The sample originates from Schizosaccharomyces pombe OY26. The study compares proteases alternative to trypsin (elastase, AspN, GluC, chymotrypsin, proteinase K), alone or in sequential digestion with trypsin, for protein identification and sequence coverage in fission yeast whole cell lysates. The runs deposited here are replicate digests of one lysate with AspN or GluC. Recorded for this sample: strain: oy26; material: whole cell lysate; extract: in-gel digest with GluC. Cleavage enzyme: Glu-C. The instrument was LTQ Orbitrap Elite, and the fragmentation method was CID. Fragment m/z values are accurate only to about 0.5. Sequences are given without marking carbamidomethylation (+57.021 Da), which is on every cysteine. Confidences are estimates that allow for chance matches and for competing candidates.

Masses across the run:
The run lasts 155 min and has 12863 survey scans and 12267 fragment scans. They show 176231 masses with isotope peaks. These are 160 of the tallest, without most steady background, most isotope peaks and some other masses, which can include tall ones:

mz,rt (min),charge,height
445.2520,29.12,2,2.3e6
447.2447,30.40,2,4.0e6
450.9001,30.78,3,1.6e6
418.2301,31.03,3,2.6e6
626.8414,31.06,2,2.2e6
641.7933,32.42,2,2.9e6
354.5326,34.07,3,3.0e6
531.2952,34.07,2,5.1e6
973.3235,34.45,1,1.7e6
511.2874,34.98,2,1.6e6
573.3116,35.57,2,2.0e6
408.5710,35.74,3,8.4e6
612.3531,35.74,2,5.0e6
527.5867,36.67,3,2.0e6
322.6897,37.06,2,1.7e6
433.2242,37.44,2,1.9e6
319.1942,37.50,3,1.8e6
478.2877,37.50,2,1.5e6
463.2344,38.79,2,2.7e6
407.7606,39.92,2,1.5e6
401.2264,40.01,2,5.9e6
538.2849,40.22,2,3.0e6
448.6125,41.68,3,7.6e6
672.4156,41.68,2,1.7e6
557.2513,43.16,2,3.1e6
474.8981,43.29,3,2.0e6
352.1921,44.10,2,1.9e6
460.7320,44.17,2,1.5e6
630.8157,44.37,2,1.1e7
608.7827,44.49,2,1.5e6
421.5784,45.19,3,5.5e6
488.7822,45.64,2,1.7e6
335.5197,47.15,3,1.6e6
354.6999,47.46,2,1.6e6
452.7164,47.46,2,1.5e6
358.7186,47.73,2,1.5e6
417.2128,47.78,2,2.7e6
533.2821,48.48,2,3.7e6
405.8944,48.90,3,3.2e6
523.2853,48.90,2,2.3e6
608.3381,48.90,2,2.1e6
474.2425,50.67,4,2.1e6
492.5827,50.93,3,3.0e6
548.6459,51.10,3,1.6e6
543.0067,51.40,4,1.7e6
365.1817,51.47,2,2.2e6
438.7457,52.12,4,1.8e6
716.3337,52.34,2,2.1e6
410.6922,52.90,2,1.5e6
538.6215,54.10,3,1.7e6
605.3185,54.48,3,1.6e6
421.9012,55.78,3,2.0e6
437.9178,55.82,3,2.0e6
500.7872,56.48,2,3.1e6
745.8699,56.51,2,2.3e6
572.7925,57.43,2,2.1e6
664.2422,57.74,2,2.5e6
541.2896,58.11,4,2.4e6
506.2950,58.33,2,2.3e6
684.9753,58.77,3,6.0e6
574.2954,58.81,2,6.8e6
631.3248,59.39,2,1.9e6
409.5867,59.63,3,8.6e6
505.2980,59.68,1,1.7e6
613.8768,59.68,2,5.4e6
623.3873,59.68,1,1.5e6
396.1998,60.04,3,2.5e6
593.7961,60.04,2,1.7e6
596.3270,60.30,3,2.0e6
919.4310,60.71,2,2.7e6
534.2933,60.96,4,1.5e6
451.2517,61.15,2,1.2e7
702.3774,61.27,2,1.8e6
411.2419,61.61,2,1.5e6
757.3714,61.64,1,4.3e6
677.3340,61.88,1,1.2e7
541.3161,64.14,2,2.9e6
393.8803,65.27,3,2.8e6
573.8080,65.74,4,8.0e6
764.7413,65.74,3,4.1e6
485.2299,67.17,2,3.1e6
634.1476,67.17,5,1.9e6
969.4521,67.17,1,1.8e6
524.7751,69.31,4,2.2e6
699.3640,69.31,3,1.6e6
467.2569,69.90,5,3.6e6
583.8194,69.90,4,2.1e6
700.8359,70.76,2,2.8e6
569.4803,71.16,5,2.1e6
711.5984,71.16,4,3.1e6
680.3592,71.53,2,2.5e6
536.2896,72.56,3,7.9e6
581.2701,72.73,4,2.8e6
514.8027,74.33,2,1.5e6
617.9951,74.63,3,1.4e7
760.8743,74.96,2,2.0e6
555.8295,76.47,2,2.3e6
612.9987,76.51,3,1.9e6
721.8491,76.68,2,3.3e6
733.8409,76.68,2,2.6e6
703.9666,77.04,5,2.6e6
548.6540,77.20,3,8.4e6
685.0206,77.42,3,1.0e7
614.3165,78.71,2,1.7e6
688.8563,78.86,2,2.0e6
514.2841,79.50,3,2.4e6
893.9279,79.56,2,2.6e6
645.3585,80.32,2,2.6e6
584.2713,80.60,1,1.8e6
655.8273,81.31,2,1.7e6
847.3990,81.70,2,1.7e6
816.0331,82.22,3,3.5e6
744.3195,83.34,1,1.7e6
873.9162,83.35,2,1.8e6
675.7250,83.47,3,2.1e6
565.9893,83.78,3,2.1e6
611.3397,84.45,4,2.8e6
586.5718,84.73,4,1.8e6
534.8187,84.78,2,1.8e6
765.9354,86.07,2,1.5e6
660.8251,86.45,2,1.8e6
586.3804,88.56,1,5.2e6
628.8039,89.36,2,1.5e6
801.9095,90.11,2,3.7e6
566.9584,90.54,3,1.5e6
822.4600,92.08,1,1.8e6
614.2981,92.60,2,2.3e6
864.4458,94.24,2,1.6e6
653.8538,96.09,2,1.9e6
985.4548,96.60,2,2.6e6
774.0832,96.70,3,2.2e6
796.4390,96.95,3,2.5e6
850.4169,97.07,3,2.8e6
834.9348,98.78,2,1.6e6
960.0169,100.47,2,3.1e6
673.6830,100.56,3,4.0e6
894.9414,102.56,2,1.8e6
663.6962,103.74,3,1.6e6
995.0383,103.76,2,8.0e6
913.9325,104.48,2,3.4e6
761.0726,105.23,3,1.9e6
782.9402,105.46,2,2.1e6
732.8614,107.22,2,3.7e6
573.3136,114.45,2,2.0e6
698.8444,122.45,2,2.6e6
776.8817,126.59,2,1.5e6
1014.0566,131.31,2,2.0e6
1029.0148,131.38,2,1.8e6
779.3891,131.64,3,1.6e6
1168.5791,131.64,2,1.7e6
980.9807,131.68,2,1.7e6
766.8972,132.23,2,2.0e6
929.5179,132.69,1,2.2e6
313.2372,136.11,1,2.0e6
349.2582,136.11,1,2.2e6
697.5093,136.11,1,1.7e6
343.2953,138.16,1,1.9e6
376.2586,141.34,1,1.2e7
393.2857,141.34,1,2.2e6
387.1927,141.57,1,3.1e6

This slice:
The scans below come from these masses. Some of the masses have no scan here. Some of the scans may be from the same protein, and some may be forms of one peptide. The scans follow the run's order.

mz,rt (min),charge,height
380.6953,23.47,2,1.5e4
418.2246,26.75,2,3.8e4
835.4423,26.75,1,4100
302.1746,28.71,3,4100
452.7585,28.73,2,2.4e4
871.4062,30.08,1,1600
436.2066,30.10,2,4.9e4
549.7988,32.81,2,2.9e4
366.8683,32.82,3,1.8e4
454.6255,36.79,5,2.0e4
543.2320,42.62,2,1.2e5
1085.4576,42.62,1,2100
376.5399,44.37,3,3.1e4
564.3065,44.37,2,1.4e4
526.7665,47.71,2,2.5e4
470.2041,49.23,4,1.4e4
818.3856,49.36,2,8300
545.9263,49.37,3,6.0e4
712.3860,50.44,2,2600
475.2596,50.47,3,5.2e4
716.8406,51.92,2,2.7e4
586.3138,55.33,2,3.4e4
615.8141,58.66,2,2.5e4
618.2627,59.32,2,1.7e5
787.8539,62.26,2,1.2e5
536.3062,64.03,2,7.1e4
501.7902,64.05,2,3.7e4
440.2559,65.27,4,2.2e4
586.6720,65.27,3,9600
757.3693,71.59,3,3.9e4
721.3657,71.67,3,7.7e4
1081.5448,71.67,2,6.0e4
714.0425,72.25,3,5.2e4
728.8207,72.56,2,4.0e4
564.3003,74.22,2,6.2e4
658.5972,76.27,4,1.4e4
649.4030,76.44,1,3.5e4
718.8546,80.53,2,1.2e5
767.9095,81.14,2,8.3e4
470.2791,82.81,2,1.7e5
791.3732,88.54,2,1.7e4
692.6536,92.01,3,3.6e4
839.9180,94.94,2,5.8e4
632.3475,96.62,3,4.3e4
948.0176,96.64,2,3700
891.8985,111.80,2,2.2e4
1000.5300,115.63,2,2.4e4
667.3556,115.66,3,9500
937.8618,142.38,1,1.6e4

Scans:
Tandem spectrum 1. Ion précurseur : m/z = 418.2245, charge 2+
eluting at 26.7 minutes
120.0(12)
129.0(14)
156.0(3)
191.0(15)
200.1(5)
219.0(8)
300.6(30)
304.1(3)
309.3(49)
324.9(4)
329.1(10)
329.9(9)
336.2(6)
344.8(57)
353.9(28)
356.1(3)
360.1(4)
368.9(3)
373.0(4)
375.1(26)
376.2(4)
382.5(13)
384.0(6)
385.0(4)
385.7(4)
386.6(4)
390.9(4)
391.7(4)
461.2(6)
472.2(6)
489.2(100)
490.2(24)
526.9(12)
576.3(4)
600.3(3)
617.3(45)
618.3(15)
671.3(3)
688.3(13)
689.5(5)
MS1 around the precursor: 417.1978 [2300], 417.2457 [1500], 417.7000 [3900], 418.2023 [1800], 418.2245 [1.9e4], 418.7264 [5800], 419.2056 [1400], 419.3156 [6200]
Leading candidate: FAKNARE (99%)
Ions assigned: [(191.0, "a2"), (219.0, "b2"), (304.1, "y2"), (309.3, "y5++"), (329.1, "b3-H2O"), (344.8, "y6++ or b6++"), (375.1, "y3"), (376.2, "y3 iso1"), (461.2, "b4"), (472.2, "y4-NH3"), (489.2, "y4"), (490.2, "y4 iso1"), (600.3, "y5-NH3"), (617.3, "y5"), (618.3, "y5 iso1"), (688.3, "y6 or b6")]

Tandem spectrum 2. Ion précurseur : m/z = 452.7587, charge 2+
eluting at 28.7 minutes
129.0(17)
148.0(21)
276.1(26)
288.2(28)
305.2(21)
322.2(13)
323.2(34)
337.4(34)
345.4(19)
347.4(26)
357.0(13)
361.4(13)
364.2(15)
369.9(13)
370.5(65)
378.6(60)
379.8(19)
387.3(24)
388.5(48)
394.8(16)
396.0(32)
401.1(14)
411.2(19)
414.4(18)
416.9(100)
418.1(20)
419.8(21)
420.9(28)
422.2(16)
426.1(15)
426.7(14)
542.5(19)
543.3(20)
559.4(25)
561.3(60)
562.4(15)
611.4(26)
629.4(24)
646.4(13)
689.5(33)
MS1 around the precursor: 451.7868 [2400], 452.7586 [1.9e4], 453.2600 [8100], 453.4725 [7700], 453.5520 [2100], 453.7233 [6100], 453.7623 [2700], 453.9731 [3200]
Leading candidate: NTKLTAKE (99%)
Ions assigned: [(148.0, "y1"), (276.1, "y2"), (345.4, "y6++"), (396.0, "y7++"), (543.3, "y5-H2O"), (561.3, "y5"), (562.4, "y5 iso1"), (611.4, "b6-H2O"), (629.4, "b6"), (689.5, "y6")]

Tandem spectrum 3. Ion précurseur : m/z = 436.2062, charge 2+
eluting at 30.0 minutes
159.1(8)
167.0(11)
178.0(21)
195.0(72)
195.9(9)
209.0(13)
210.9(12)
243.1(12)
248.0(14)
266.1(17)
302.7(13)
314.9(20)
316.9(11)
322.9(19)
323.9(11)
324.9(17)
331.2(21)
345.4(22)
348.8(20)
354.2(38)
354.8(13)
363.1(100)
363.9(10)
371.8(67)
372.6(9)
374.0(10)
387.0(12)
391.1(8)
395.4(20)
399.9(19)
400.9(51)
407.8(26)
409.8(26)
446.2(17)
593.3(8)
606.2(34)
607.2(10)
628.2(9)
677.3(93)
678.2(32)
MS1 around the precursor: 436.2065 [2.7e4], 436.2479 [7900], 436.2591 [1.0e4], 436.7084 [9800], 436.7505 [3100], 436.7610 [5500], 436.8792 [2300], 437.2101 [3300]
Leading candidate: GHASKWGE (99%)
Ions assigned: [(159.1, "imm. W"), (167.0, "a2"), (195.0, "b2"), (248.0, "b3-H2O"), (266.1, "b3"), (391.1, "y3"), (407.8, "y7++"), (606.2, "y5"), (607.2, "y5 iso1"), (677.3, "y6"), (678.2, "y6 iso1")]

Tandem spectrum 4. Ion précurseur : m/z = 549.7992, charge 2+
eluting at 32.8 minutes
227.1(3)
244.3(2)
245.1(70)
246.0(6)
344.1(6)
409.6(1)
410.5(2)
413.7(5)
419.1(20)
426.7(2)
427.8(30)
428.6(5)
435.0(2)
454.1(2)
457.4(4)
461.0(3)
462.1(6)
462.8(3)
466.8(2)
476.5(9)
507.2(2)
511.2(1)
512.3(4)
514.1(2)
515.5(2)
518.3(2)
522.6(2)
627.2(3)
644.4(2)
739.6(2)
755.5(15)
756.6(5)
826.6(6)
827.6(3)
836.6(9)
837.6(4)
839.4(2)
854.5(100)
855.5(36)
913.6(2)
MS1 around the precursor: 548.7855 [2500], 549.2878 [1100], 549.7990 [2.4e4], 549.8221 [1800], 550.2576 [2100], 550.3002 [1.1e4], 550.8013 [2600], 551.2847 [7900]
Leading candidate: SRAPQSKVPE (99%)
Ions assigned: [(245.1, "y2"), (344.1, "y3"), (427.8, "b8++"), (476.5, "b9++"), (512.3, "a5"), (627.2, "b6"), (755.5, "b7"), (756.6, "b7 iso1"), (826.6, "a8"), (836.6, "b8-H2O"), (837.6, "b8-H2O iso1"), (854.5, "b8")]

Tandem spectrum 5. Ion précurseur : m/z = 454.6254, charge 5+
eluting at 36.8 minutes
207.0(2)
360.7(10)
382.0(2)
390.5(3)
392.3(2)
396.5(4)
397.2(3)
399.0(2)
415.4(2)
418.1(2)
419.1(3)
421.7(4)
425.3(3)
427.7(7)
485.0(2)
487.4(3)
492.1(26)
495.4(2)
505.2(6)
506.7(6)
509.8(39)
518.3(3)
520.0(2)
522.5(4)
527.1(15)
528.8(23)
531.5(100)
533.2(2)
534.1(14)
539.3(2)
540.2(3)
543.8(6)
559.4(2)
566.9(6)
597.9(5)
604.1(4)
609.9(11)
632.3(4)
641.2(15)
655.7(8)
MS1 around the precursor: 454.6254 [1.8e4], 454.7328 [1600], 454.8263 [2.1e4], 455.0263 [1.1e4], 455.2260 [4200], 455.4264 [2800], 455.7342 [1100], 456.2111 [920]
Leading candidate: FSAHEDSSKSGSTRAKTRMSV (80%) or something unlisted (20%)
Ions assigned: [(207.0, "a2"), (425.3, "b4-H2O"), (492.1, "y4"), (609.9, "y17+++"), (641.2, "y12++"), (655.7, "y18+++")]

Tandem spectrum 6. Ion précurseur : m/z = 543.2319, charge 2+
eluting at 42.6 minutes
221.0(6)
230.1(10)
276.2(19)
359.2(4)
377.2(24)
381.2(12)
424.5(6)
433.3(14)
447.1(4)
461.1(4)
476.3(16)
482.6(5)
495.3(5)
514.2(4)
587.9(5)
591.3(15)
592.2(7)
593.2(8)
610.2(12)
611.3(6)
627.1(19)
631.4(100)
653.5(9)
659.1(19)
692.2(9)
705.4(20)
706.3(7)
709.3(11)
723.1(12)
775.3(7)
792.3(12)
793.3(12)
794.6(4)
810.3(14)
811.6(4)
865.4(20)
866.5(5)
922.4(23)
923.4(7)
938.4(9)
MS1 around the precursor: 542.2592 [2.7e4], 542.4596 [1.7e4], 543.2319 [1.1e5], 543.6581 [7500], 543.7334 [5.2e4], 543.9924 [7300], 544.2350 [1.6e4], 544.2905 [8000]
Leading candidate: YGCNDVTKE (99%)
Ions assigned: [(221.0, "b2"), (276.2, "y2"), (359.2, "y3-H2O"), (377.2, "y3"), (381.2, "b3"), (433.3, "y7++"), (476.3, "y4"), (495.3, "b4"), (591.3, "y5"), (593.2, "b5-NH3"), (610.2, "b5"), (611.3, "b5 iso1"), (692.2, "b6-NH3"), (705.4, "y6"), (706.3, "y6 iso1"), (709.3, "b6"), (792.3, "b7-H2O"), (793.3, "b7-NH3"), (810.3, "b7"), (865.4, "y7"), (866.5, "y7 iso1"), (922.4, "y8"), (923.4, "y8 iso1"), (938.4, "b8")]

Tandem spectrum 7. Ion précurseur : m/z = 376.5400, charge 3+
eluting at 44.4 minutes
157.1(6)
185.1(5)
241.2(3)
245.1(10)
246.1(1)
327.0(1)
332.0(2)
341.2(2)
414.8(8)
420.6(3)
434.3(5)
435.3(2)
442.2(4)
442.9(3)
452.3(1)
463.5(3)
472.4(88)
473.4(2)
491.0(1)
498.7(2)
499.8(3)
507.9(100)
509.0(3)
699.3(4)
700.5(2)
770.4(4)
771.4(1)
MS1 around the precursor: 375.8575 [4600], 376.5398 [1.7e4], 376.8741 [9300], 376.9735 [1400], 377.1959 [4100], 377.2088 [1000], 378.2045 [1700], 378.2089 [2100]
Leading candidate: LADLARKDPE (99%)
Ions assigned: [(157.1, "a2"), (185.1, "b2"), (245.1, "y2"), (414.8, "y7++"), (442.2, "b8++"), (472.4, "y8++"), (507.9, "y9++")]

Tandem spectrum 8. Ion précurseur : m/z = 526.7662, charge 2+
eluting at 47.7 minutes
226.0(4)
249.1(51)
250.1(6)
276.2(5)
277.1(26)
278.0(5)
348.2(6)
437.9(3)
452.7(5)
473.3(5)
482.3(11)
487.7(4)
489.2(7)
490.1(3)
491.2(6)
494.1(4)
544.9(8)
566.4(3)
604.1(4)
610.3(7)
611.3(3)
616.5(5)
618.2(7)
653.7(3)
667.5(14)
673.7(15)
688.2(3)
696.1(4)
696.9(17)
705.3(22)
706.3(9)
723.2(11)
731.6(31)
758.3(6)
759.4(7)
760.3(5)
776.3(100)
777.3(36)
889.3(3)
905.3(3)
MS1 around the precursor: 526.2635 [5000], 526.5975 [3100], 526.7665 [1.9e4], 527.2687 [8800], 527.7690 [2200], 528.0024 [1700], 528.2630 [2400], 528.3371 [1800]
Leading candidate: YLASENVKE (99%)
Ions assigned: [(249.1, "a2"), (276.2, "y2"), (277.1, "b2"), (348.2, "b3"), (489.2, "y4"), (490.1, "y4 iso1"), (618.2, "y5"), (688.2, "y6-NH3"), (705.3, "y6"), (706.3, "y6 iso1"), (758.3, "y7-H2O"), (776.3, "y7"), (905.3, "b8")]

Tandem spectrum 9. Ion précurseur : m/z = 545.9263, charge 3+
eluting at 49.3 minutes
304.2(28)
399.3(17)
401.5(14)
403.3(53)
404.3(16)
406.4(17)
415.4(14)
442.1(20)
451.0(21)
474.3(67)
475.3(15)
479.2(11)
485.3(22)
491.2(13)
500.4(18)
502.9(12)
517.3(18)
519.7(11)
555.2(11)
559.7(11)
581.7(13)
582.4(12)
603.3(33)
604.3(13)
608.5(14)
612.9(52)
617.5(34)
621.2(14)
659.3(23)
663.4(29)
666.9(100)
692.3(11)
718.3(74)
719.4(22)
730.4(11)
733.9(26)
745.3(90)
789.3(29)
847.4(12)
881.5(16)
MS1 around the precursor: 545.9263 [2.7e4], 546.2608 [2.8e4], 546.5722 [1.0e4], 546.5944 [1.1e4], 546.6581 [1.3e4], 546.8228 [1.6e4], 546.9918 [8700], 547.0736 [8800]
Leading candidate: AVKMDNSTADEAVRE (99%)
Ions assigned: [(304.2, "y2"), (403.3, "y3"), (404.3, "y3 iso1"), (474.3, "y4"), (475.3, "y4 iso1"), (517.3, "b10++ or a5"), (581.7, "b11++"), (603.3, "y5"), (604.3, "y5 iso1"), (608.5, "b12-H2O++"), (617.5, "b12++"), (659.3, "b6"), (666.9, "b13++"), (718.3, "y6"), (719.4, "y6 iso1"), (745.3, "b14++"), (789.3, "y7"), (847.4, "b8")]

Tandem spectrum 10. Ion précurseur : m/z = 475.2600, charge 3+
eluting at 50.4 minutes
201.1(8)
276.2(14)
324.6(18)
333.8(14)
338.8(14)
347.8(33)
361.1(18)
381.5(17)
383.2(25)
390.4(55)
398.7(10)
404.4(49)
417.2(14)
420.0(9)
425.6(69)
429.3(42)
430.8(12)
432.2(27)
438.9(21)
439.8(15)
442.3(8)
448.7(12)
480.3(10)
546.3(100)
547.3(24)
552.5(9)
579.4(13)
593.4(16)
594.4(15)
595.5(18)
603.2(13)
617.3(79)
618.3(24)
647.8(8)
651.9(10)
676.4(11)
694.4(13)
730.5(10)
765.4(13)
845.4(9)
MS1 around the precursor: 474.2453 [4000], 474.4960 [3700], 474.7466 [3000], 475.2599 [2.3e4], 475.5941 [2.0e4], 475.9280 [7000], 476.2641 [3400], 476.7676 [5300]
Leading candidate: HKTLVDIANARGE (99%)
Ions assigned: [(338.8, "b6-H2O++"), (347.8, "b6++"), (361.1, "y3"), (404.4, "b7++"), (430.8, "b8-H2O++"), (432.2, "y4"), (480.3, "b4"), (546.3, "y5"), (547.3, "y5 iso1"), (579.4, "b5"), (617.3, "y6"), (618.3, "y6 iso1"), (694.4, "b6"), (730.5, "y7"), (845.4, "y8")]

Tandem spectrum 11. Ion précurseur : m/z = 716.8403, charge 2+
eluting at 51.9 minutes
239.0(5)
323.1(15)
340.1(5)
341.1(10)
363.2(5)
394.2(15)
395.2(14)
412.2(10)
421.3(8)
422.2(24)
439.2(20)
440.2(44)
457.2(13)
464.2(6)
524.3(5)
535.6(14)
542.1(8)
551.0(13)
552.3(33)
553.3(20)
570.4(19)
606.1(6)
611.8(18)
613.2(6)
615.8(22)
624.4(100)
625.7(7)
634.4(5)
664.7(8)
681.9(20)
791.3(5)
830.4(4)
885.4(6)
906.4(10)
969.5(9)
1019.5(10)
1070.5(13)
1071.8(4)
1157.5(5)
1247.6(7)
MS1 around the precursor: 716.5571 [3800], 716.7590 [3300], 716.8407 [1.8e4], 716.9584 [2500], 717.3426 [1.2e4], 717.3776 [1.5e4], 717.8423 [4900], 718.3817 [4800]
Leading candidate: NAPMLDKQATSQE (99%)
Ions assigned: [(363.2, "y3"), (464.2, "y4"), (624.4, "y11++"), (791.3, "y7"), (906.4, "y8"), (969.5, "b9"), (1019.5, "y9"), (1070.5, "b10"), (1157.5, "b11"), (1247.6, "y11")]

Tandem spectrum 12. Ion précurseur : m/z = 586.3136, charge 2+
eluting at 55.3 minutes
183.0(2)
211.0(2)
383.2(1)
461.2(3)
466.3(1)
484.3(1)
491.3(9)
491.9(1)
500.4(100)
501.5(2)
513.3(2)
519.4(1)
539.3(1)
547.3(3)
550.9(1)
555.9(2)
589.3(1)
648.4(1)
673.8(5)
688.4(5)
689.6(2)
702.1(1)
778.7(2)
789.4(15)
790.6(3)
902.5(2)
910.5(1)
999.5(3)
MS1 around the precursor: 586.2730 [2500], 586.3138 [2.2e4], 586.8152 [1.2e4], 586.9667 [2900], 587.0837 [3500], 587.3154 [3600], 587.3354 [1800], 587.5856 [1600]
Leading candidate: ATPITVKPESE (99%)
Ions assigned: [(461.2, "y4"), (484.3, "b5"), (491.3, "y9-H2O++"), (500.4, "y9++"), (688.4, "y6"), (689.6, "y6 iso1"), (789.4, "y7"), (999.5, "y9")]

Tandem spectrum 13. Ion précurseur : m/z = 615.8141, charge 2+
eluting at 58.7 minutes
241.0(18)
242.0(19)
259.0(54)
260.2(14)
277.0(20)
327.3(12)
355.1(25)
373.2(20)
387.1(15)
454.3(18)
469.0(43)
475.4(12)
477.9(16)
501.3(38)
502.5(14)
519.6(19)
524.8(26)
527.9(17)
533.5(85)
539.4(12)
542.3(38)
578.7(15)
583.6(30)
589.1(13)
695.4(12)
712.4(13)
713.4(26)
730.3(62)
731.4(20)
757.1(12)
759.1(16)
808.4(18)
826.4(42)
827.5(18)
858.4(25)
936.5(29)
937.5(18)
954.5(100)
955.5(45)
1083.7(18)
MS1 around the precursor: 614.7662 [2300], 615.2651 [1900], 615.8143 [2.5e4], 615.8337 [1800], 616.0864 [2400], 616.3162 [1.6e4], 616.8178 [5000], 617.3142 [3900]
Leading candidate: TGTLKPDLQEE (99%)
Ions assigned: [(242.0, "b3-H2O"), (277.0, "y2"), (355.1, "b4-H2O"), (373.2, "b4"), (387.1, "y3-H2O"), (501.3, "b5"), (527.9, "y9-H2O++"), (542.3, "b10++"), (695.4, "b7-H2O"), (713.4, "b7"), (730.3, "y6"), (731.4, "y6 iso1"), (808.4, "b8-H2O"), (826.4, "b8"), (827.5, "b8 iso1"), (858.4, "y7"), (936.5, "b9-H2O"), (954.5, "b9"), (955.5, "b9 iso1"), (1083.7, "b10")]

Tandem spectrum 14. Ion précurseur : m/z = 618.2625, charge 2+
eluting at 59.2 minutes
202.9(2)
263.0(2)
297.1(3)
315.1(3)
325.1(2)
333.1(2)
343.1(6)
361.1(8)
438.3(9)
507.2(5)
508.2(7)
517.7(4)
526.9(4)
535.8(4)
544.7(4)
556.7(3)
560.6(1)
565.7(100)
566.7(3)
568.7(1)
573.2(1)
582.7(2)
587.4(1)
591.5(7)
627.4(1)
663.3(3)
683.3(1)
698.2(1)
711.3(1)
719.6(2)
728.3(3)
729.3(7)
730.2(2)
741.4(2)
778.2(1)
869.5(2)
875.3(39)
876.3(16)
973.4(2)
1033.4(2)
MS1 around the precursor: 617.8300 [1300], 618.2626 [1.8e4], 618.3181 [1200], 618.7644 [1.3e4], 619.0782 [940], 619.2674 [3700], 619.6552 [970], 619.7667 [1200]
Leading candidate: SDGTPDRPFDE (99%)
Ions assigned: [(343.1, "b4-H2O"), (361.1, "b4"), (438.3, "y7++"), (507.2, "y4"), (508.2, "y9-H2O++"), (517.7, "y9++"), (544.7, "b10++"), (565.7, "y10-H2O++"), (573.2, "b6"), (663.3, "y5"), (711.3, "b7-H2O"), (729.3, "b7"), (730.2, "b7 iso1"), (875.3, "y7"), (876.3, "y7 iso1"), (973.4, "b9")]

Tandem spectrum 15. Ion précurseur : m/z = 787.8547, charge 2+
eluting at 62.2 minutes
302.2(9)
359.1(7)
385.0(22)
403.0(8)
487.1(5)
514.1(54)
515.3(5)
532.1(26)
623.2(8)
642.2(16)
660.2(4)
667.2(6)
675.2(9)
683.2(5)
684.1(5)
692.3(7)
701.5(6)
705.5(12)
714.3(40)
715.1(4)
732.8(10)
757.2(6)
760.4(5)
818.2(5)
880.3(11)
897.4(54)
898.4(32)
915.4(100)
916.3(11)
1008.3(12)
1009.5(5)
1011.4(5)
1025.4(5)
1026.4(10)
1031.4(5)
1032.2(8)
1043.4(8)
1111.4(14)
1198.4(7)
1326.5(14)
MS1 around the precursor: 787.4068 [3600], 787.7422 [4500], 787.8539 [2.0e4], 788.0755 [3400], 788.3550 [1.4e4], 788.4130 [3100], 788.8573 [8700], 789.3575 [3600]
Leading candidate: (ac)-MQTEQPPKESQTE (99%)
Ions assigned: [(302.2, "b2"), (359.1, "y3-H2O"), (385.0, "b3-H2O"), (403.0, "b3"), (514.1, "b4-H2O"), (515.3, "b4-H2O iso1"), (532.1, "b4"), (642.2, "b5-H2O"), (660.2, "b5"), (692.3, "y12-H2O++"), (701.5, "y12++"), (714.3, "b12++"), (757.2, "b6"), (818.2, "y7"), (897.4, "y8-H2O"), (898.4, "y8-H2O iso1"), (915.4, "y8"), (916.3, "y8 iso1"), (1025.4, "y9-H2O"), (1026.4, "y9-NH3"), (1043.4, "y9"), (1111.4, "b9"), (1198.4, "b10"), (1326.5, "b11")]

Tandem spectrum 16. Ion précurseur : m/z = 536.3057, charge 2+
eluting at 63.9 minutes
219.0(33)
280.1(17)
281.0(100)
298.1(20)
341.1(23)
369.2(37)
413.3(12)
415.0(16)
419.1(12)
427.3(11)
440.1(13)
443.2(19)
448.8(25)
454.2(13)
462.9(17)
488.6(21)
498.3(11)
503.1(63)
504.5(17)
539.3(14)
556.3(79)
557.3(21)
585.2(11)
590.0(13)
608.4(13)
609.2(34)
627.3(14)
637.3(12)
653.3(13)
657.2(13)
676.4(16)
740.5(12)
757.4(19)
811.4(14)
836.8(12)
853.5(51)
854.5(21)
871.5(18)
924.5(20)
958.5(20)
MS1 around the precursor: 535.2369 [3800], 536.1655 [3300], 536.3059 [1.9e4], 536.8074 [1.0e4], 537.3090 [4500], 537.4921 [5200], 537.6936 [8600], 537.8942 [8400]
Leading candidate: ISKNLPSIAE (99%)
Ions assigned: [(219.0, "y2"), (419.1, "y4"), (427.3, "b8++ or y8-H2O++"), (443.2, "b4"), (462.9, "b9++"), (539.3, "b5-NH3"), (556.3, "b5"), (557.3, "b5 iso1"), (653.3, "b6"), (740.5, "b7"), (853.5, "b8"), (854.5, "b8 iso1"), (871.5, "y8"), (924.5, "b9"), (958.5, "y9")]

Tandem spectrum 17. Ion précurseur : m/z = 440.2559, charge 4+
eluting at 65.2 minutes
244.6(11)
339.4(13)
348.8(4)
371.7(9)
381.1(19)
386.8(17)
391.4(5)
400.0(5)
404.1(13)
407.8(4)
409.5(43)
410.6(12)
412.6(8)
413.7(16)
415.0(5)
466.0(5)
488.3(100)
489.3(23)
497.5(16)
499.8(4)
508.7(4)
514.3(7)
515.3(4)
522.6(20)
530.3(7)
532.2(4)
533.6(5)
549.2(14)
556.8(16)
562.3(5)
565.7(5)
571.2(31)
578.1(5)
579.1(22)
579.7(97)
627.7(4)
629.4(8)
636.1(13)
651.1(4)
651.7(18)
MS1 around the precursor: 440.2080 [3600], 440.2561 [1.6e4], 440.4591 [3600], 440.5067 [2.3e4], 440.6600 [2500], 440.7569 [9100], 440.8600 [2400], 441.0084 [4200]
Leading candidate: IGTRFKQVLNLPRSE (99%)
Ions assigned: [(244.6, "y4++"), (386.8, "b10+++"), (391.4, "y3"), (415.0, "y7++"), (466.0, "b8++"), (488.3, "y4"), (489.3, "y4 iso1"), (522.6, "b9++"), (549.2, "y14+++"), (579.7, "b10++"), (636.1, "b11++")]

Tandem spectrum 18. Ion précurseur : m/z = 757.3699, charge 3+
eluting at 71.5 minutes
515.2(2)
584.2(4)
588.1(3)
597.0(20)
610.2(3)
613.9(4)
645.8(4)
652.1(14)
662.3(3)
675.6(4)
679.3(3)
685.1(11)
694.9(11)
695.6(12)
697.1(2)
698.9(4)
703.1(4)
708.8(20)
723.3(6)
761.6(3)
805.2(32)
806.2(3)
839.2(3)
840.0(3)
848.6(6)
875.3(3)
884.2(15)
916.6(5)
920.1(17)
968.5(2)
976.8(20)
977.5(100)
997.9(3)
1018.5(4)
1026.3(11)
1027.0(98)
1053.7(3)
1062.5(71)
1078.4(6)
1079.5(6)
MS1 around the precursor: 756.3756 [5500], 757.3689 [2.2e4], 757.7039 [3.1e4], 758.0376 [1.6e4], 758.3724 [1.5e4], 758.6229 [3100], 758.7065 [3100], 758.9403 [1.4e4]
Leading candidate: YISKNSDRDIPVGYSAADVAE (99%)
Ions assigned: [(597.0, "b10++"), (652.1, "b18+++"), (662.3, "y7"), (694.9, "b12++"), (708.8, "b20+++"), (805.2, "b14++"), (848.6, "b15++"), (884.2, "b16++"), (976.8, "b18++"), (1026.3, "b19++"), (1062.5, "b20++ or b9-NH3"), (1078.4, "y11")]

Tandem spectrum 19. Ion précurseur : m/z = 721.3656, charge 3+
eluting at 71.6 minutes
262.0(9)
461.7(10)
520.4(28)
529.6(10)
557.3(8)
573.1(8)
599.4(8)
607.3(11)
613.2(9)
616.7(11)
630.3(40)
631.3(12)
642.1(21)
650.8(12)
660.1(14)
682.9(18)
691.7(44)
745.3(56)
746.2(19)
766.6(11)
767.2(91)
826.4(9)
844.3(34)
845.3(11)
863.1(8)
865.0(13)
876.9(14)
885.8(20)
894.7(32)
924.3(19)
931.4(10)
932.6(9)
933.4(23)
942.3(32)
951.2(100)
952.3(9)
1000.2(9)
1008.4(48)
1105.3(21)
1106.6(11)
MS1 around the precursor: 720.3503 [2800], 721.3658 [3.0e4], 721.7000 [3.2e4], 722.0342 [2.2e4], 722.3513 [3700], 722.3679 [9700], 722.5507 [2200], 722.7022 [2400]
Leading candidate: ISTKAPASTTVSSSVDPGTINE (90%)
Ions assigned: [(262.0, "y2"), (520.4, "b11-H2O++"), (529.6, "b11++"), (573.1, "b12++"), (607.3, "b13-H2O++"), (613.2, "y6-NH3"), (616.7, "b13++"), (630.3, "y6"), (631.3, "y6 iso1"), (650.8, "b14-H2O++"), (660.1, "b14++"), (745.3, "y7"), (746.2, "y7 iso1"), (767.2, "b16++"), (826.4, "y8-H2O"), (844.3, "y8"), (845.3, "y8 iso1"), (894.7, "b19++"), (931.4, "y9"), (951.2, "b20++"), (1008.4, "b21++"), (1105.3, "y11")]

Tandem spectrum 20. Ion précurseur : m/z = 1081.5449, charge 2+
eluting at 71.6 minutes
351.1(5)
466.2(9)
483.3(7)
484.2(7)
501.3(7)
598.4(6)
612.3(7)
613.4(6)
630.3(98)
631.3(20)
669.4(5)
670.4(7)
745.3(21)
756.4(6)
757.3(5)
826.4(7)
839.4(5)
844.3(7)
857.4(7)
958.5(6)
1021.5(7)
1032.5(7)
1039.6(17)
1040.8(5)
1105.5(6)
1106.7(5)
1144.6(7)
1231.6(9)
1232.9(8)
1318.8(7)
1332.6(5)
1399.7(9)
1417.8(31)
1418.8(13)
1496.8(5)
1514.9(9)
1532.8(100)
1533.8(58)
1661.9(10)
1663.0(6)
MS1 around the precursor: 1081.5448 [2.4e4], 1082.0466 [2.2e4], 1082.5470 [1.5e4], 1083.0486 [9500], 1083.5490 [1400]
Same neutral mass as scan 19, in a different charge state and at about the same time. Recurring here: that scan's y6, y7, y8 and y11.
Leading candidate: ISTKAPASTTVSSSVDPGTINE (99%)
Ions assigned: [(483.3, "b5-H2O"), (501.3, "b5"), (598.4, "b6"), (612.3, "y6-H2O"), (630.3, "y6"), (631.3, "y6 iso1"), (669.4, "b7"), (745.3, "y7"), (756.4, "b8"), (826.4, "y8-H2O"), (839.4, "b9-H2O"), (844.3, "y8"), (857.4, "b9"), (958.5, "b10"), (1039.6, "b11-H2O"), (1040.8, "b11-H2O iso1"), (1105.5, "y11"), (1144.6, "b12"), (1231.6, "b13"), (1318.8, "b14"), (1399.7, "b15-H2O"), (1417.8, "b15"), (1418.8, "b15 iso1"), (1532.8, "b16"), (1533.8, "b16 iso1"), (1661.9, "y17"), (1663.0, "y17 iso1")]

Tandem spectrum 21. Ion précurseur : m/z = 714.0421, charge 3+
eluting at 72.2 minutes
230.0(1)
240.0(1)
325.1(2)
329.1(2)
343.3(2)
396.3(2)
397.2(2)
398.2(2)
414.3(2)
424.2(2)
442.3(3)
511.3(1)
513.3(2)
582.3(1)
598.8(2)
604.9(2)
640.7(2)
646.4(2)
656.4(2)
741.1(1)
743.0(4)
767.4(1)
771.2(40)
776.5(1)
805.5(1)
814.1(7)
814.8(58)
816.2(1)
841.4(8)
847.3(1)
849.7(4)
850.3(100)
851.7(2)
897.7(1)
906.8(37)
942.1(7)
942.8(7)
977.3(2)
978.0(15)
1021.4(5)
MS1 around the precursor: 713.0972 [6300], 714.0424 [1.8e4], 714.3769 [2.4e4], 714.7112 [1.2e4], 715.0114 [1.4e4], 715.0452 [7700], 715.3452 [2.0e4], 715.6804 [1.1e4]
Leading candidate: VSAALASGNYDIVSSKKSTIE (90%)
Ions assigned: [(414.3, "a5"), (442.3, "b5"), (513.3, "b6"), (771.2, "b9 or y14++"), (814.8, "y15++"), (850.3, "y16++"), (906.8, "y17++"), (942.1, "y18++"), (978.0, "y19++")]

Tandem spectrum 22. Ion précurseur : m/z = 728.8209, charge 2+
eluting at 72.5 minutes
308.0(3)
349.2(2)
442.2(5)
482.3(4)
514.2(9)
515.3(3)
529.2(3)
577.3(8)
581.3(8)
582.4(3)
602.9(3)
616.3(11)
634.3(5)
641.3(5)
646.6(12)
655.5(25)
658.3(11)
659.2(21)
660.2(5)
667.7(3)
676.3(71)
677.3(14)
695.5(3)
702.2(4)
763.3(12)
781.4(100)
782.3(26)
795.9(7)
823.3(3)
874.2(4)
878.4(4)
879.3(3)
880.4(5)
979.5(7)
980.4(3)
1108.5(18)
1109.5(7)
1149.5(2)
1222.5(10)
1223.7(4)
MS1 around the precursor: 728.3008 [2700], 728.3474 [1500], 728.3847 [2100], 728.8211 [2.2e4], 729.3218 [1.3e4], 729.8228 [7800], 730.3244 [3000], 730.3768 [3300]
Leading candidate: HGIGPDGFPTENSE (99%)
Ions assigned: [(308.0, "b3"), (349.2, "y3"), (577.3, "b6"), (616.3, "b7-H2O"), (634.3, "b7"), (655.5, "b13++"), (658.3, "y6-H2O"), (659.2, "y6-NH3"), (660.2, "y6-NH3 iso1"), (676.3, "y6"), (677.3, "y6 iso1"), (763.3, "b8-H2O"), (781.4, "b8"), (782.3, "b8 iso1"), (823.3, "y7"), (878.4, "b9"), (879.3, "b9 iso1"), (880.4, "y8"), (979.5, "b10"), (980.4, "b10 iso1"), (1108.5, "b11"), (1109.5, "b11 iso1"), (1149.5, "y11"), (1222.5, "b12"), (1223.7, "b12 iso1")]

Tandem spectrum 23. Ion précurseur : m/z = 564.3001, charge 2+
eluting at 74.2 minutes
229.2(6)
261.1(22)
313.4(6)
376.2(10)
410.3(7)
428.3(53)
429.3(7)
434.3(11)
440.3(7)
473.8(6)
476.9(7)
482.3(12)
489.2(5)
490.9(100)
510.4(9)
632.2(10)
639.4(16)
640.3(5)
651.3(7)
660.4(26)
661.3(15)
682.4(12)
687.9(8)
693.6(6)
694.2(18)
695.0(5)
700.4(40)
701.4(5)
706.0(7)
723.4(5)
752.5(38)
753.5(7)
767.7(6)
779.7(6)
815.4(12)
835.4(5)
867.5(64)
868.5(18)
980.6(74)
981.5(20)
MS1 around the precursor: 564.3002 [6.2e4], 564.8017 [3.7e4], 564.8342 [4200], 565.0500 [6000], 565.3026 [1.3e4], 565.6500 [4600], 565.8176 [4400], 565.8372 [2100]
Leading candidate: KLADPNLDLE (99%)
Ions assigned: [(261.1, "y2"), (376.2, "y3"), (410.3, "b4-H2O"), (428.3, "b4"), (429.3, "b4 iso1"), (434.3, "b8++"), (489.2, "y4"), (490.9, "b9++"), (639.4, "b6"), (640.3, "b6 iso1"), (682.4, "y6-H2O"), (700.4, "y6"), (701.4, "y6 iso1"), (752.5, "b7"), (753.5, "b7 iso1"), (815.4, "y7"), (867.5, "b8"), (868.5, "b8 iso1"), (980.6, "b9")]

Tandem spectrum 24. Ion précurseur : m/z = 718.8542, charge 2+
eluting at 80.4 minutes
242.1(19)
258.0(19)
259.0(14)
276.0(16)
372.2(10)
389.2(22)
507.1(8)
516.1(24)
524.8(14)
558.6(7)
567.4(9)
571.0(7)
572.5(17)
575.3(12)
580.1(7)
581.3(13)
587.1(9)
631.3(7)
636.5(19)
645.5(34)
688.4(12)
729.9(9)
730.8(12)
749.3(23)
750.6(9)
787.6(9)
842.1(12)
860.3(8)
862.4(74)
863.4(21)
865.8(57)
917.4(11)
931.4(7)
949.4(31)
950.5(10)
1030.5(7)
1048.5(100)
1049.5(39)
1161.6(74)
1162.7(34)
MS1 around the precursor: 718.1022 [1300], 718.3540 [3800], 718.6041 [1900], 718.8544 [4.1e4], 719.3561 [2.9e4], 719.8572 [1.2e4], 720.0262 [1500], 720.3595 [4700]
Leading candidate: FDRDSQLSVLQE (99%)
Ions assigned: [(258.0, "y2-H2O"), (276.0, "y2"), (372.2, "y3-NH3"), (389.2, "y3"), (524.8, "b9++"), (575.3, "y5"), (581.3, "b10++"), (636.5, "y11-H2O++ or b11-H2O++"), (645.5, "y11++ or b11++"), (688.4, "y6"), (749.3, "b6"), (862.4, "b7"), (863.4, "b7 iso1"), (931.4, "b8-H2O"), (949.4, "b8"), (950.5, "b8 iso1"), (1030.5, "b9-H2O"), (1048.5, "b9"), (1049.5, "b9 iso1"), (1161.6, "b10"), (1162.7, "b10 iso1")]

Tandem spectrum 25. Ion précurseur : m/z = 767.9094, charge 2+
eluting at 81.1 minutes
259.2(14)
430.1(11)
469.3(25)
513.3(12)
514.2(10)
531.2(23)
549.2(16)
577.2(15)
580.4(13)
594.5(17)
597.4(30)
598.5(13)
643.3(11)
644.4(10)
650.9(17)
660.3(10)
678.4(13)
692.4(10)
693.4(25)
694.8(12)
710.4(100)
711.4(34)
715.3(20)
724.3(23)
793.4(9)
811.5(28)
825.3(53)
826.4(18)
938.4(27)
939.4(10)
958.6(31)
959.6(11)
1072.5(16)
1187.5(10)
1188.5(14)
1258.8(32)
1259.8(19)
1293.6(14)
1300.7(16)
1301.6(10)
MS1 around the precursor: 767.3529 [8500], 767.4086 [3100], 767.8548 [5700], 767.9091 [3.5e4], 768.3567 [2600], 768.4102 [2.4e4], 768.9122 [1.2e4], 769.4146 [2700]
Leading candidate: LQKNIITFNSVEE (99%)
Ions assigned: [(577.2, "y5"), (580.4, "b5-NH3 or b10++"), (597.4, "b5"), (598.5, "b5 iso1"), (692.4, "b6-H2O"), (693.4, "b6-NH3"), (710.4, "b6"), (711.4, "b6 iso1"), (724.3, "y6"), (793.4, "b7-H2O"), (811.5, "b7"), (825.3, "y7"), (826.4, "y7 iso1"), (938.4, "y8"), (939.4, "y8 iso1"), (958.6, "b8"), (959.6, "b8 iso1"), (1072.5, "b9"), (1258.8, "b11"), (1259.8, "b11 iso1"), (1293.6, "y11")]

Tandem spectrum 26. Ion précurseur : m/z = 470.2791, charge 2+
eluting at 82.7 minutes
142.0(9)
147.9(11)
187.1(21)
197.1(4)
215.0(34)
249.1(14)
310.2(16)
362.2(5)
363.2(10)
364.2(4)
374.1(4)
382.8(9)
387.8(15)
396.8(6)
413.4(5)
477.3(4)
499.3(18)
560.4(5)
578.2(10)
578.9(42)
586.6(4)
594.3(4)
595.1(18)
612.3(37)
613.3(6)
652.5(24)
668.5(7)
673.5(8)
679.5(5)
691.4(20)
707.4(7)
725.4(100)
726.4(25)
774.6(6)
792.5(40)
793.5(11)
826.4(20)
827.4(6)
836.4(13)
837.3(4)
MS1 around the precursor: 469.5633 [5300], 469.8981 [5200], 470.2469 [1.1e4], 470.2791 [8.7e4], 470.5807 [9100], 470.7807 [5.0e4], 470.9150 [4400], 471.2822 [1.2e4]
Leading candidate: LTILHITE (99%)
Ions assigned: [(147.9, "y1"), (187.1, "a2"), (197.1, "b2-H2O"), (215.0, "b2"), (249.1, "y2"), (310.2, "b3-H2O"), (362.2, "y3"), (363.2, "y6++"), (396.8, "b7++"), (499.3, "y4"), (560.4, "b5-H2O"), (578.2, "b5"), (594.3, "y5-H2O"), (612.3, "y5"), (613.3, "y5 iso1"), (673.5, "b6-H2O"), (691.4, "b6"), (707.4, "y6-H2O"), (725.4, "y6"), (726.4, "y6 iso1"), (774.6, "b7-H2O"), (792.5, "b7"), (793.5, "b7 iso1"), (826.4, "y7"), (827.4, "y7 iso1")]

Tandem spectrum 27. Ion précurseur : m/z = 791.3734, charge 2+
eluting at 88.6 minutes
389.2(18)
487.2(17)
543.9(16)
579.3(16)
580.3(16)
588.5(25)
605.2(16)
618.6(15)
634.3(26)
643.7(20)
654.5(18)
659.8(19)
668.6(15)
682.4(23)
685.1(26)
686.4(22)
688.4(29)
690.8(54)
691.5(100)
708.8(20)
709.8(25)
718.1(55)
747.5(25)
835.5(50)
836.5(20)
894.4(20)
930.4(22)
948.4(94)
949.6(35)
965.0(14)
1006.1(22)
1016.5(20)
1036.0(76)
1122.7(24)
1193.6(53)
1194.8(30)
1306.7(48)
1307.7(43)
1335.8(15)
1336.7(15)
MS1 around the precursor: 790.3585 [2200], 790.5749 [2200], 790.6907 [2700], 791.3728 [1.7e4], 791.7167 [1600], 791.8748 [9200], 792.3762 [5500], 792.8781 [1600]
Leading candidate: GGEKSNDFLSSALGAE (99%)
Ions assigned: [(389.2, "y4"), (634.3, "y7"), (682.4, "b14++"), (688.4, "b7"), (718.1, "b15++"), (747.5, "y8"), (835.5, "b8"), (836.5, "b8 iso1"), (894.4, "y9"), (930.4, "b9-H2O"), (948.4, "b9"), (949.6, "b9 iso1"), (1122.7, "b11"), (1193.6, "b12"), (1194.8, "b12 iso1"), (1306.7, "b13"), (1307.7, "b13 iso1")]

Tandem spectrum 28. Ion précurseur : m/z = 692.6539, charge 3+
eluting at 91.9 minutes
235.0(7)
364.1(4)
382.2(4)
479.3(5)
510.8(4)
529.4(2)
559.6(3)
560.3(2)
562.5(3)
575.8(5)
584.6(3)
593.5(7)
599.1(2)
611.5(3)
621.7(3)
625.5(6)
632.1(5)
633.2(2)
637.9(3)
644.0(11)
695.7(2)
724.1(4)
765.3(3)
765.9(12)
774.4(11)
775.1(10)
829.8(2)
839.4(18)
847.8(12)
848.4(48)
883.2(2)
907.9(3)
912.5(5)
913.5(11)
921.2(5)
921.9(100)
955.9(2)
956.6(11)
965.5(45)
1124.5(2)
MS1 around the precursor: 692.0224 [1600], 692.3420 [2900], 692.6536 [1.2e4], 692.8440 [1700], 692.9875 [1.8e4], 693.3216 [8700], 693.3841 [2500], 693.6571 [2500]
Leading candidate: VHKNNSYLNDGFGTFFSE (99%)
Ions assigned: [(235.0, "y2"), (364.1, "y3-H2O"), (382.2, "y3"), (479.3, "b4"), (529.4, "y4"), (644.0, "b17+++"), (695.7, "b12++"), (724.1, "b13++"), (774.4, "b14++"), (839.4, "b15-NH3++ or b15-H2O++"), (847.8, "b15++"), (921.9, "b16++"), (956.6, "b8")]

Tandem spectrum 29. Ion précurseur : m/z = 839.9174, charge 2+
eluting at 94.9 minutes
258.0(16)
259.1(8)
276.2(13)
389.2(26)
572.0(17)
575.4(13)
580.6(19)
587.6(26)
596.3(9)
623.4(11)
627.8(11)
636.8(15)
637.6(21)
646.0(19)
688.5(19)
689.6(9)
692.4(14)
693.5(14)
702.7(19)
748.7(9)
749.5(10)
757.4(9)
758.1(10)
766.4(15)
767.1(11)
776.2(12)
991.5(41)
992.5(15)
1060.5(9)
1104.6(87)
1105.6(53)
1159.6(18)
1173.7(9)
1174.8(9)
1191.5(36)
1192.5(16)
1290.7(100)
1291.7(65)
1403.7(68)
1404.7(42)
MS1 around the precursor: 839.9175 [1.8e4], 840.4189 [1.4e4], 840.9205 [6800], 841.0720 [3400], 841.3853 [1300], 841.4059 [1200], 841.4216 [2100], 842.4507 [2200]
Relative to scan 24, this peptide measures about 242.13 Da heavier. Shared peaks include that scan's y2, y3, y5 and y6. Moved by the same mass: scan 24's b6 to 991.5 (b8 here), b7 to 1104.6 (b9 here), b8 to 1191.5 (b10 here), b9 to 1290.7 (b11 here), b10 to 1403.7 (b12 here).
Leading candidate: LEFDRDSQLSVLQE (99%)
Ions assigned: [(276.2, "y2"), (389.2, "y3"), (575.4, "y5"), (596.3, "b10++"), (688.5, "y6"), (689.6, "y6 iso1"), (766.4, "b13++"), (776.2, "b6"), (991.5, "b8"), (992.5, "b8 iso1"), (1104.6, "b9"), (1105.6, "b9 iso1"), (1191.5, "b10"), (1192.5, "b10 iso1"), (1290.7, "b11"), (1291.7, "b11 iso1"), (1403.7, "b12"), (1404.7, "b12 iso1")]

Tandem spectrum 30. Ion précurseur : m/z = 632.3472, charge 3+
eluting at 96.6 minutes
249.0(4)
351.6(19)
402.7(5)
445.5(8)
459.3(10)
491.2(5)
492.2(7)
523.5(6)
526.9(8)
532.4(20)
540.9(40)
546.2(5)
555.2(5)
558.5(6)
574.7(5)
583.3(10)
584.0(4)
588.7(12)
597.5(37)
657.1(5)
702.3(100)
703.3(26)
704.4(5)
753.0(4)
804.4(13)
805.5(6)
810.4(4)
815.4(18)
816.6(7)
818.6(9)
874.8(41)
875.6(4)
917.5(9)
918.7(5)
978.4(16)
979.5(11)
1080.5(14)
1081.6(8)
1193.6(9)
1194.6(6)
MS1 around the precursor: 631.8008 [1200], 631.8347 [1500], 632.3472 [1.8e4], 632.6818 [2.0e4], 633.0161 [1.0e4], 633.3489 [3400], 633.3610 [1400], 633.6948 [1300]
Leading candidate: SRIVSNFLYIPLTDKE (99%)
Ions assigned: [(351.6, "y6++"), (402.7, "b7++"), (459.3, "b8++"), (492.2, "y4"), (540.9, "b9++"), (546.2, "y9++"), (583.3, "b15+++"), (588.7, "b10-NH3++ or b10-H2O++"), (597.5, "b10++"), (702.3, "y6"), (703.3, "y6 iso1"), (753.0, "b13++"), (804.4, "b7"), (805.5, "b7 iso1"), (810.4, "b14++"), (815.4, "y7"), (874.8, "b15++"), (917.5, "b8"), (918.7, "b8 iso1"), (978.4, "y8"), (979.5, "y8 iso1"), (1080.5, "b9"), (1081.6, "b9 iso1"), (1193.6, "b10"), (1194.6, "b10 iso1")]

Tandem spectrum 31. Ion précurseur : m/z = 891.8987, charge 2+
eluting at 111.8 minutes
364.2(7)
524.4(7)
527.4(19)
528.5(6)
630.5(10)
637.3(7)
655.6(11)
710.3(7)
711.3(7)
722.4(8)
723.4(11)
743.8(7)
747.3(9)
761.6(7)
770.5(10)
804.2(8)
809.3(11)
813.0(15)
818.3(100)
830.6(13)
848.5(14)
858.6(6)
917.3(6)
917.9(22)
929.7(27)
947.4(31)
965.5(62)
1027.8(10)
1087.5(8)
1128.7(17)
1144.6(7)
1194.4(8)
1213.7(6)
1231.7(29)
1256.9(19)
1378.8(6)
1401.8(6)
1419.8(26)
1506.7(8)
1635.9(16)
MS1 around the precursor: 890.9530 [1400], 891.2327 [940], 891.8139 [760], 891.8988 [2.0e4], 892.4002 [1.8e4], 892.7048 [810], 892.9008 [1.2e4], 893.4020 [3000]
Leading candidate: MSSVFSGGLVYQYSEE (99%)
Ions assigned: [(364.2, "y3"), (524.4, "a5"), (527.4, "y4"), (528.5, "y4 iso1"), (637.3, "y5-H2O"), (655.6, "y5"), (818.3, "y6"), (848.5, "b9-H2O"), (947.4, "b10-H2O"), (965.5, "b10"), (1087.5, "y9"), (1128.7, "b11"), (1144.6, "y10"), (1213.7, "y11-H2O"), (1231.7, "y11"), (1256.9, "b12"), (1378.8, "y12"), (1401.8, "b13-H2O"), (1419.8, "b13"), (1506.7, "b14"), (1635.9, "b15")]

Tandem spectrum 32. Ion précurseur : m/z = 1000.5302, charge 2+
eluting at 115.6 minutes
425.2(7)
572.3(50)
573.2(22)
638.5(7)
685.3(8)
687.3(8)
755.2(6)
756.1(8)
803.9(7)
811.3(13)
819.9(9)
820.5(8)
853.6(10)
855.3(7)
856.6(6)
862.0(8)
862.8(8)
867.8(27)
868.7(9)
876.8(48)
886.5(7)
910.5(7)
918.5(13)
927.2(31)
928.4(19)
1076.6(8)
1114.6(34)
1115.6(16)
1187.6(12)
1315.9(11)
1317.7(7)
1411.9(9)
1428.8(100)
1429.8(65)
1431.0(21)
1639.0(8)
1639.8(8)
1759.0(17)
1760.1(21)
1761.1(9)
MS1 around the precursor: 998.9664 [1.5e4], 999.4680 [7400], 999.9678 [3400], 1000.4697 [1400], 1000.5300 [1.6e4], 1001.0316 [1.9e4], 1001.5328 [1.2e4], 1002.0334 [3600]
Leading candidate: KIPTGWNMSVSNLPLLTE (99%)
Ions assigned: [(572.3, "y5"), (573.2, "y5 iso1"), (685.3, "y6"), (876.8, "b16++"), (886.5, "y8"), (910.5, "b8-H2O"), (927.2, "b17++"), (1114.6, "b10"), (1115.6, "b10 iso1"), (1315.9, "b12"), (1317.7, "y12"), (1411.9, "b13-NH3"), (1428.8, "b13"), (1429.8, "b13 iso1"), (1639.0, "b15"), (1639.8, "b15 iso1"), (1759.0, "y16"), (1760.1, "y16 iso1")]

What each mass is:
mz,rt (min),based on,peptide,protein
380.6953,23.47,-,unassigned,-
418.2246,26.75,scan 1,FAKNARE,SPBC8E4.04
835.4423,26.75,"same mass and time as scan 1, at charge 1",FAKNARE,SPBC8E4.04
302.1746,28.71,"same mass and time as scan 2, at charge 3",NTKLTAKE,ubp12
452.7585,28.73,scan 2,NTKLTAKE,ubp12
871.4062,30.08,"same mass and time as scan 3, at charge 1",GHASKWGE,def1
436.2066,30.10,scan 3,GHASKWGE,def1
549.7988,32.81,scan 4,SRAPQSKVPE,def1
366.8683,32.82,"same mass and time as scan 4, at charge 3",SRAPQSKVPE,def1
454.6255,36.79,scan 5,FSAHEDSSKSGSTRAKTRMSV (uncertain),"tif451, if the peptide is right"
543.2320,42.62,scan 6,YGCNDVTKE,gas5
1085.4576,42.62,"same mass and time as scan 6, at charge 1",YGCNDVTKE,gas5
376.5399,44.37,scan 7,LADLARKDPE,arc2
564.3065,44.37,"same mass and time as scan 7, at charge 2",LADLARKDPE,arc2
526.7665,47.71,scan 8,YLASENVKE,eif3m
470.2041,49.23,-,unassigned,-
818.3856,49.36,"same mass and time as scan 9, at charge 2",AVKMDNSTADEAVRE,eif3m
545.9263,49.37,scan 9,AVKMDNSTADEAVRE,eif3m
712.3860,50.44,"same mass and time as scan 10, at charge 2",HKTLVDIANARGE,SPBC8E4.04
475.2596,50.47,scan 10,HKTLVDIANARGE,SPBC8E4.04
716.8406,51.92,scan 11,NAPMLDKQATSQE,arc2
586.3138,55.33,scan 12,ATPITVKPESE,SPBC354.07c
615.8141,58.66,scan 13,TGTLKPDLQEE,ubp12
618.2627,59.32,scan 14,SDGTPDRPFDE,gas5
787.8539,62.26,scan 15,(ac)-MQTEQPPKESQTE,tif451
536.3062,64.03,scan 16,ISKNLPSIAE,ubp12
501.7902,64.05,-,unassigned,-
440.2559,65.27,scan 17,IGTRFKQVLNLPRSE,tif451
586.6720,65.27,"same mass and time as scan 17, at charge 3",IGTRFKQVLNLPRSE,tif451
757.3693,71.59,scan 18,YISKNSDRDIPVGYSAADVAE,gas5
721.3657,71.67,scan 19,ISTKAPASTTVSSSVDPGTINE,def1
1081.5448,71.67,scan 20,ISTKAPASTTVSSSVDPGTINE,def1
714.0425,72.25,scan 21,VSAALASGNYDIVSSKKSTIE,SPBC354.07c
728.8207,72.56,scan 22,HGIGPDGFPTENSE,nda2
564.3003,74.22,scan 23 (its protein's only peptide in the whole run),KLADPNLDLE,sod2 (rests on one peptide)
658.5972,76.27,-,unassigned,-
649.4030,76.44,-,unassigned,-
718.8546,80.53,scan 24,FDRDSQLSVLQE,def1
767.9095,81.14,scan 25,LQKNIITFNSVEE,tif451
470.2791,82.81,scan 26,LTILHITE,def1
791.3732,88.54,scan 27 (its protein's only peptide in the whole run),GGEKSNDFLSSALGAE,tam13 (rests on one peptide)
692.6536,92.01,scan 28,VHKNNSYLNDGFGTFFSE,nda2
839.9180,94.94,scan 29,LEFDRDSQLSVLQE,def1
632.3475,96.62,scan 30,SRIVSNFLYIPLTDKE,SPBC8E4.04
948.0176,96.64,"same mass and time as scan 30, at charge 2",SRIVSNFLYIPLTDKE,SPBC8E4.04
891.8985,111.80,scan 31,MSSVFSGGLVYQYSEE,gas5
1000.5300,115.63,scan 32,KIPTGWNMSVSNLPLLTE,ubp12
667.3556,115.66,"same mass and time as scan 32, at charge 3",KIPTGWNMSVSNLPLLTE,ubp12
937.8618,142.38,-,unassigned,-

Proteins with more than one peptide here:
- Scans 1, 10 and 30: 3 peptides of Uncharacterized oxidoreductase C8E4.04 (SPBC8E4.04, O42888). These scans cover residues 6-12, 234-246 and 273-288 of its 325 residues.
- Scans 2, 13, 16 and 32: 4 peptides of Probable ubiquitin carboxyl-terminal hydrolase 12 (ubp12, O60079). These scans cover residues 46-55, 112-122, 700-717 and 760-767 of its 979 residues.
- Scans 3, 4, 19, 20, 24, 26 and 29: 6 peptides of RNA polymerase II degradation factor 1 (def1, O43024). These scans cover residues 74-87, 110-125, 206-227 and 505-514 of its 963 residues.
- Scans 6, 14, 18 and 31: 4 peptides of 1,3-beta-glucanosyltransferase gas5 (gas5, O13692). These scans cover residues 183-203, 262-281 and 290-305 of its 510 residues.
- Scans 7 and 11: 2 peptides of Actin-related protein 2/3 complex subunit 2 (arc2, O14241). These scans cover residues 133-155 of its 317 residues.
- Scans 8 and 9: 2 peptides of Eukaryotic translation initiation factor 3 subunit M (eif3m, Q09722). These scans cover residues 43-51 and 199-213 of its 402 residues.
- Scans 12 and 21: 2 peptides of Oxysterol-binding protein homolog C354.07c (SPBC354.07c, O43021). These scans cover residues 285-295 and 308-328 of its 397 residues.
- Scans 15, 17 and 25: 3 peptides of Eukaryotic translation initiation factor 4E-1 (tif451, P78954). These scans cover residues 1-13, 61-73 and 180-194 of its 218 residues. Scan 5 may belong here too.
- Scans 22 and 28: 2 peptides of Tubulin alpha-1 chain (nda2, P04688). These scans cover residues 28-59 of its 455 residues.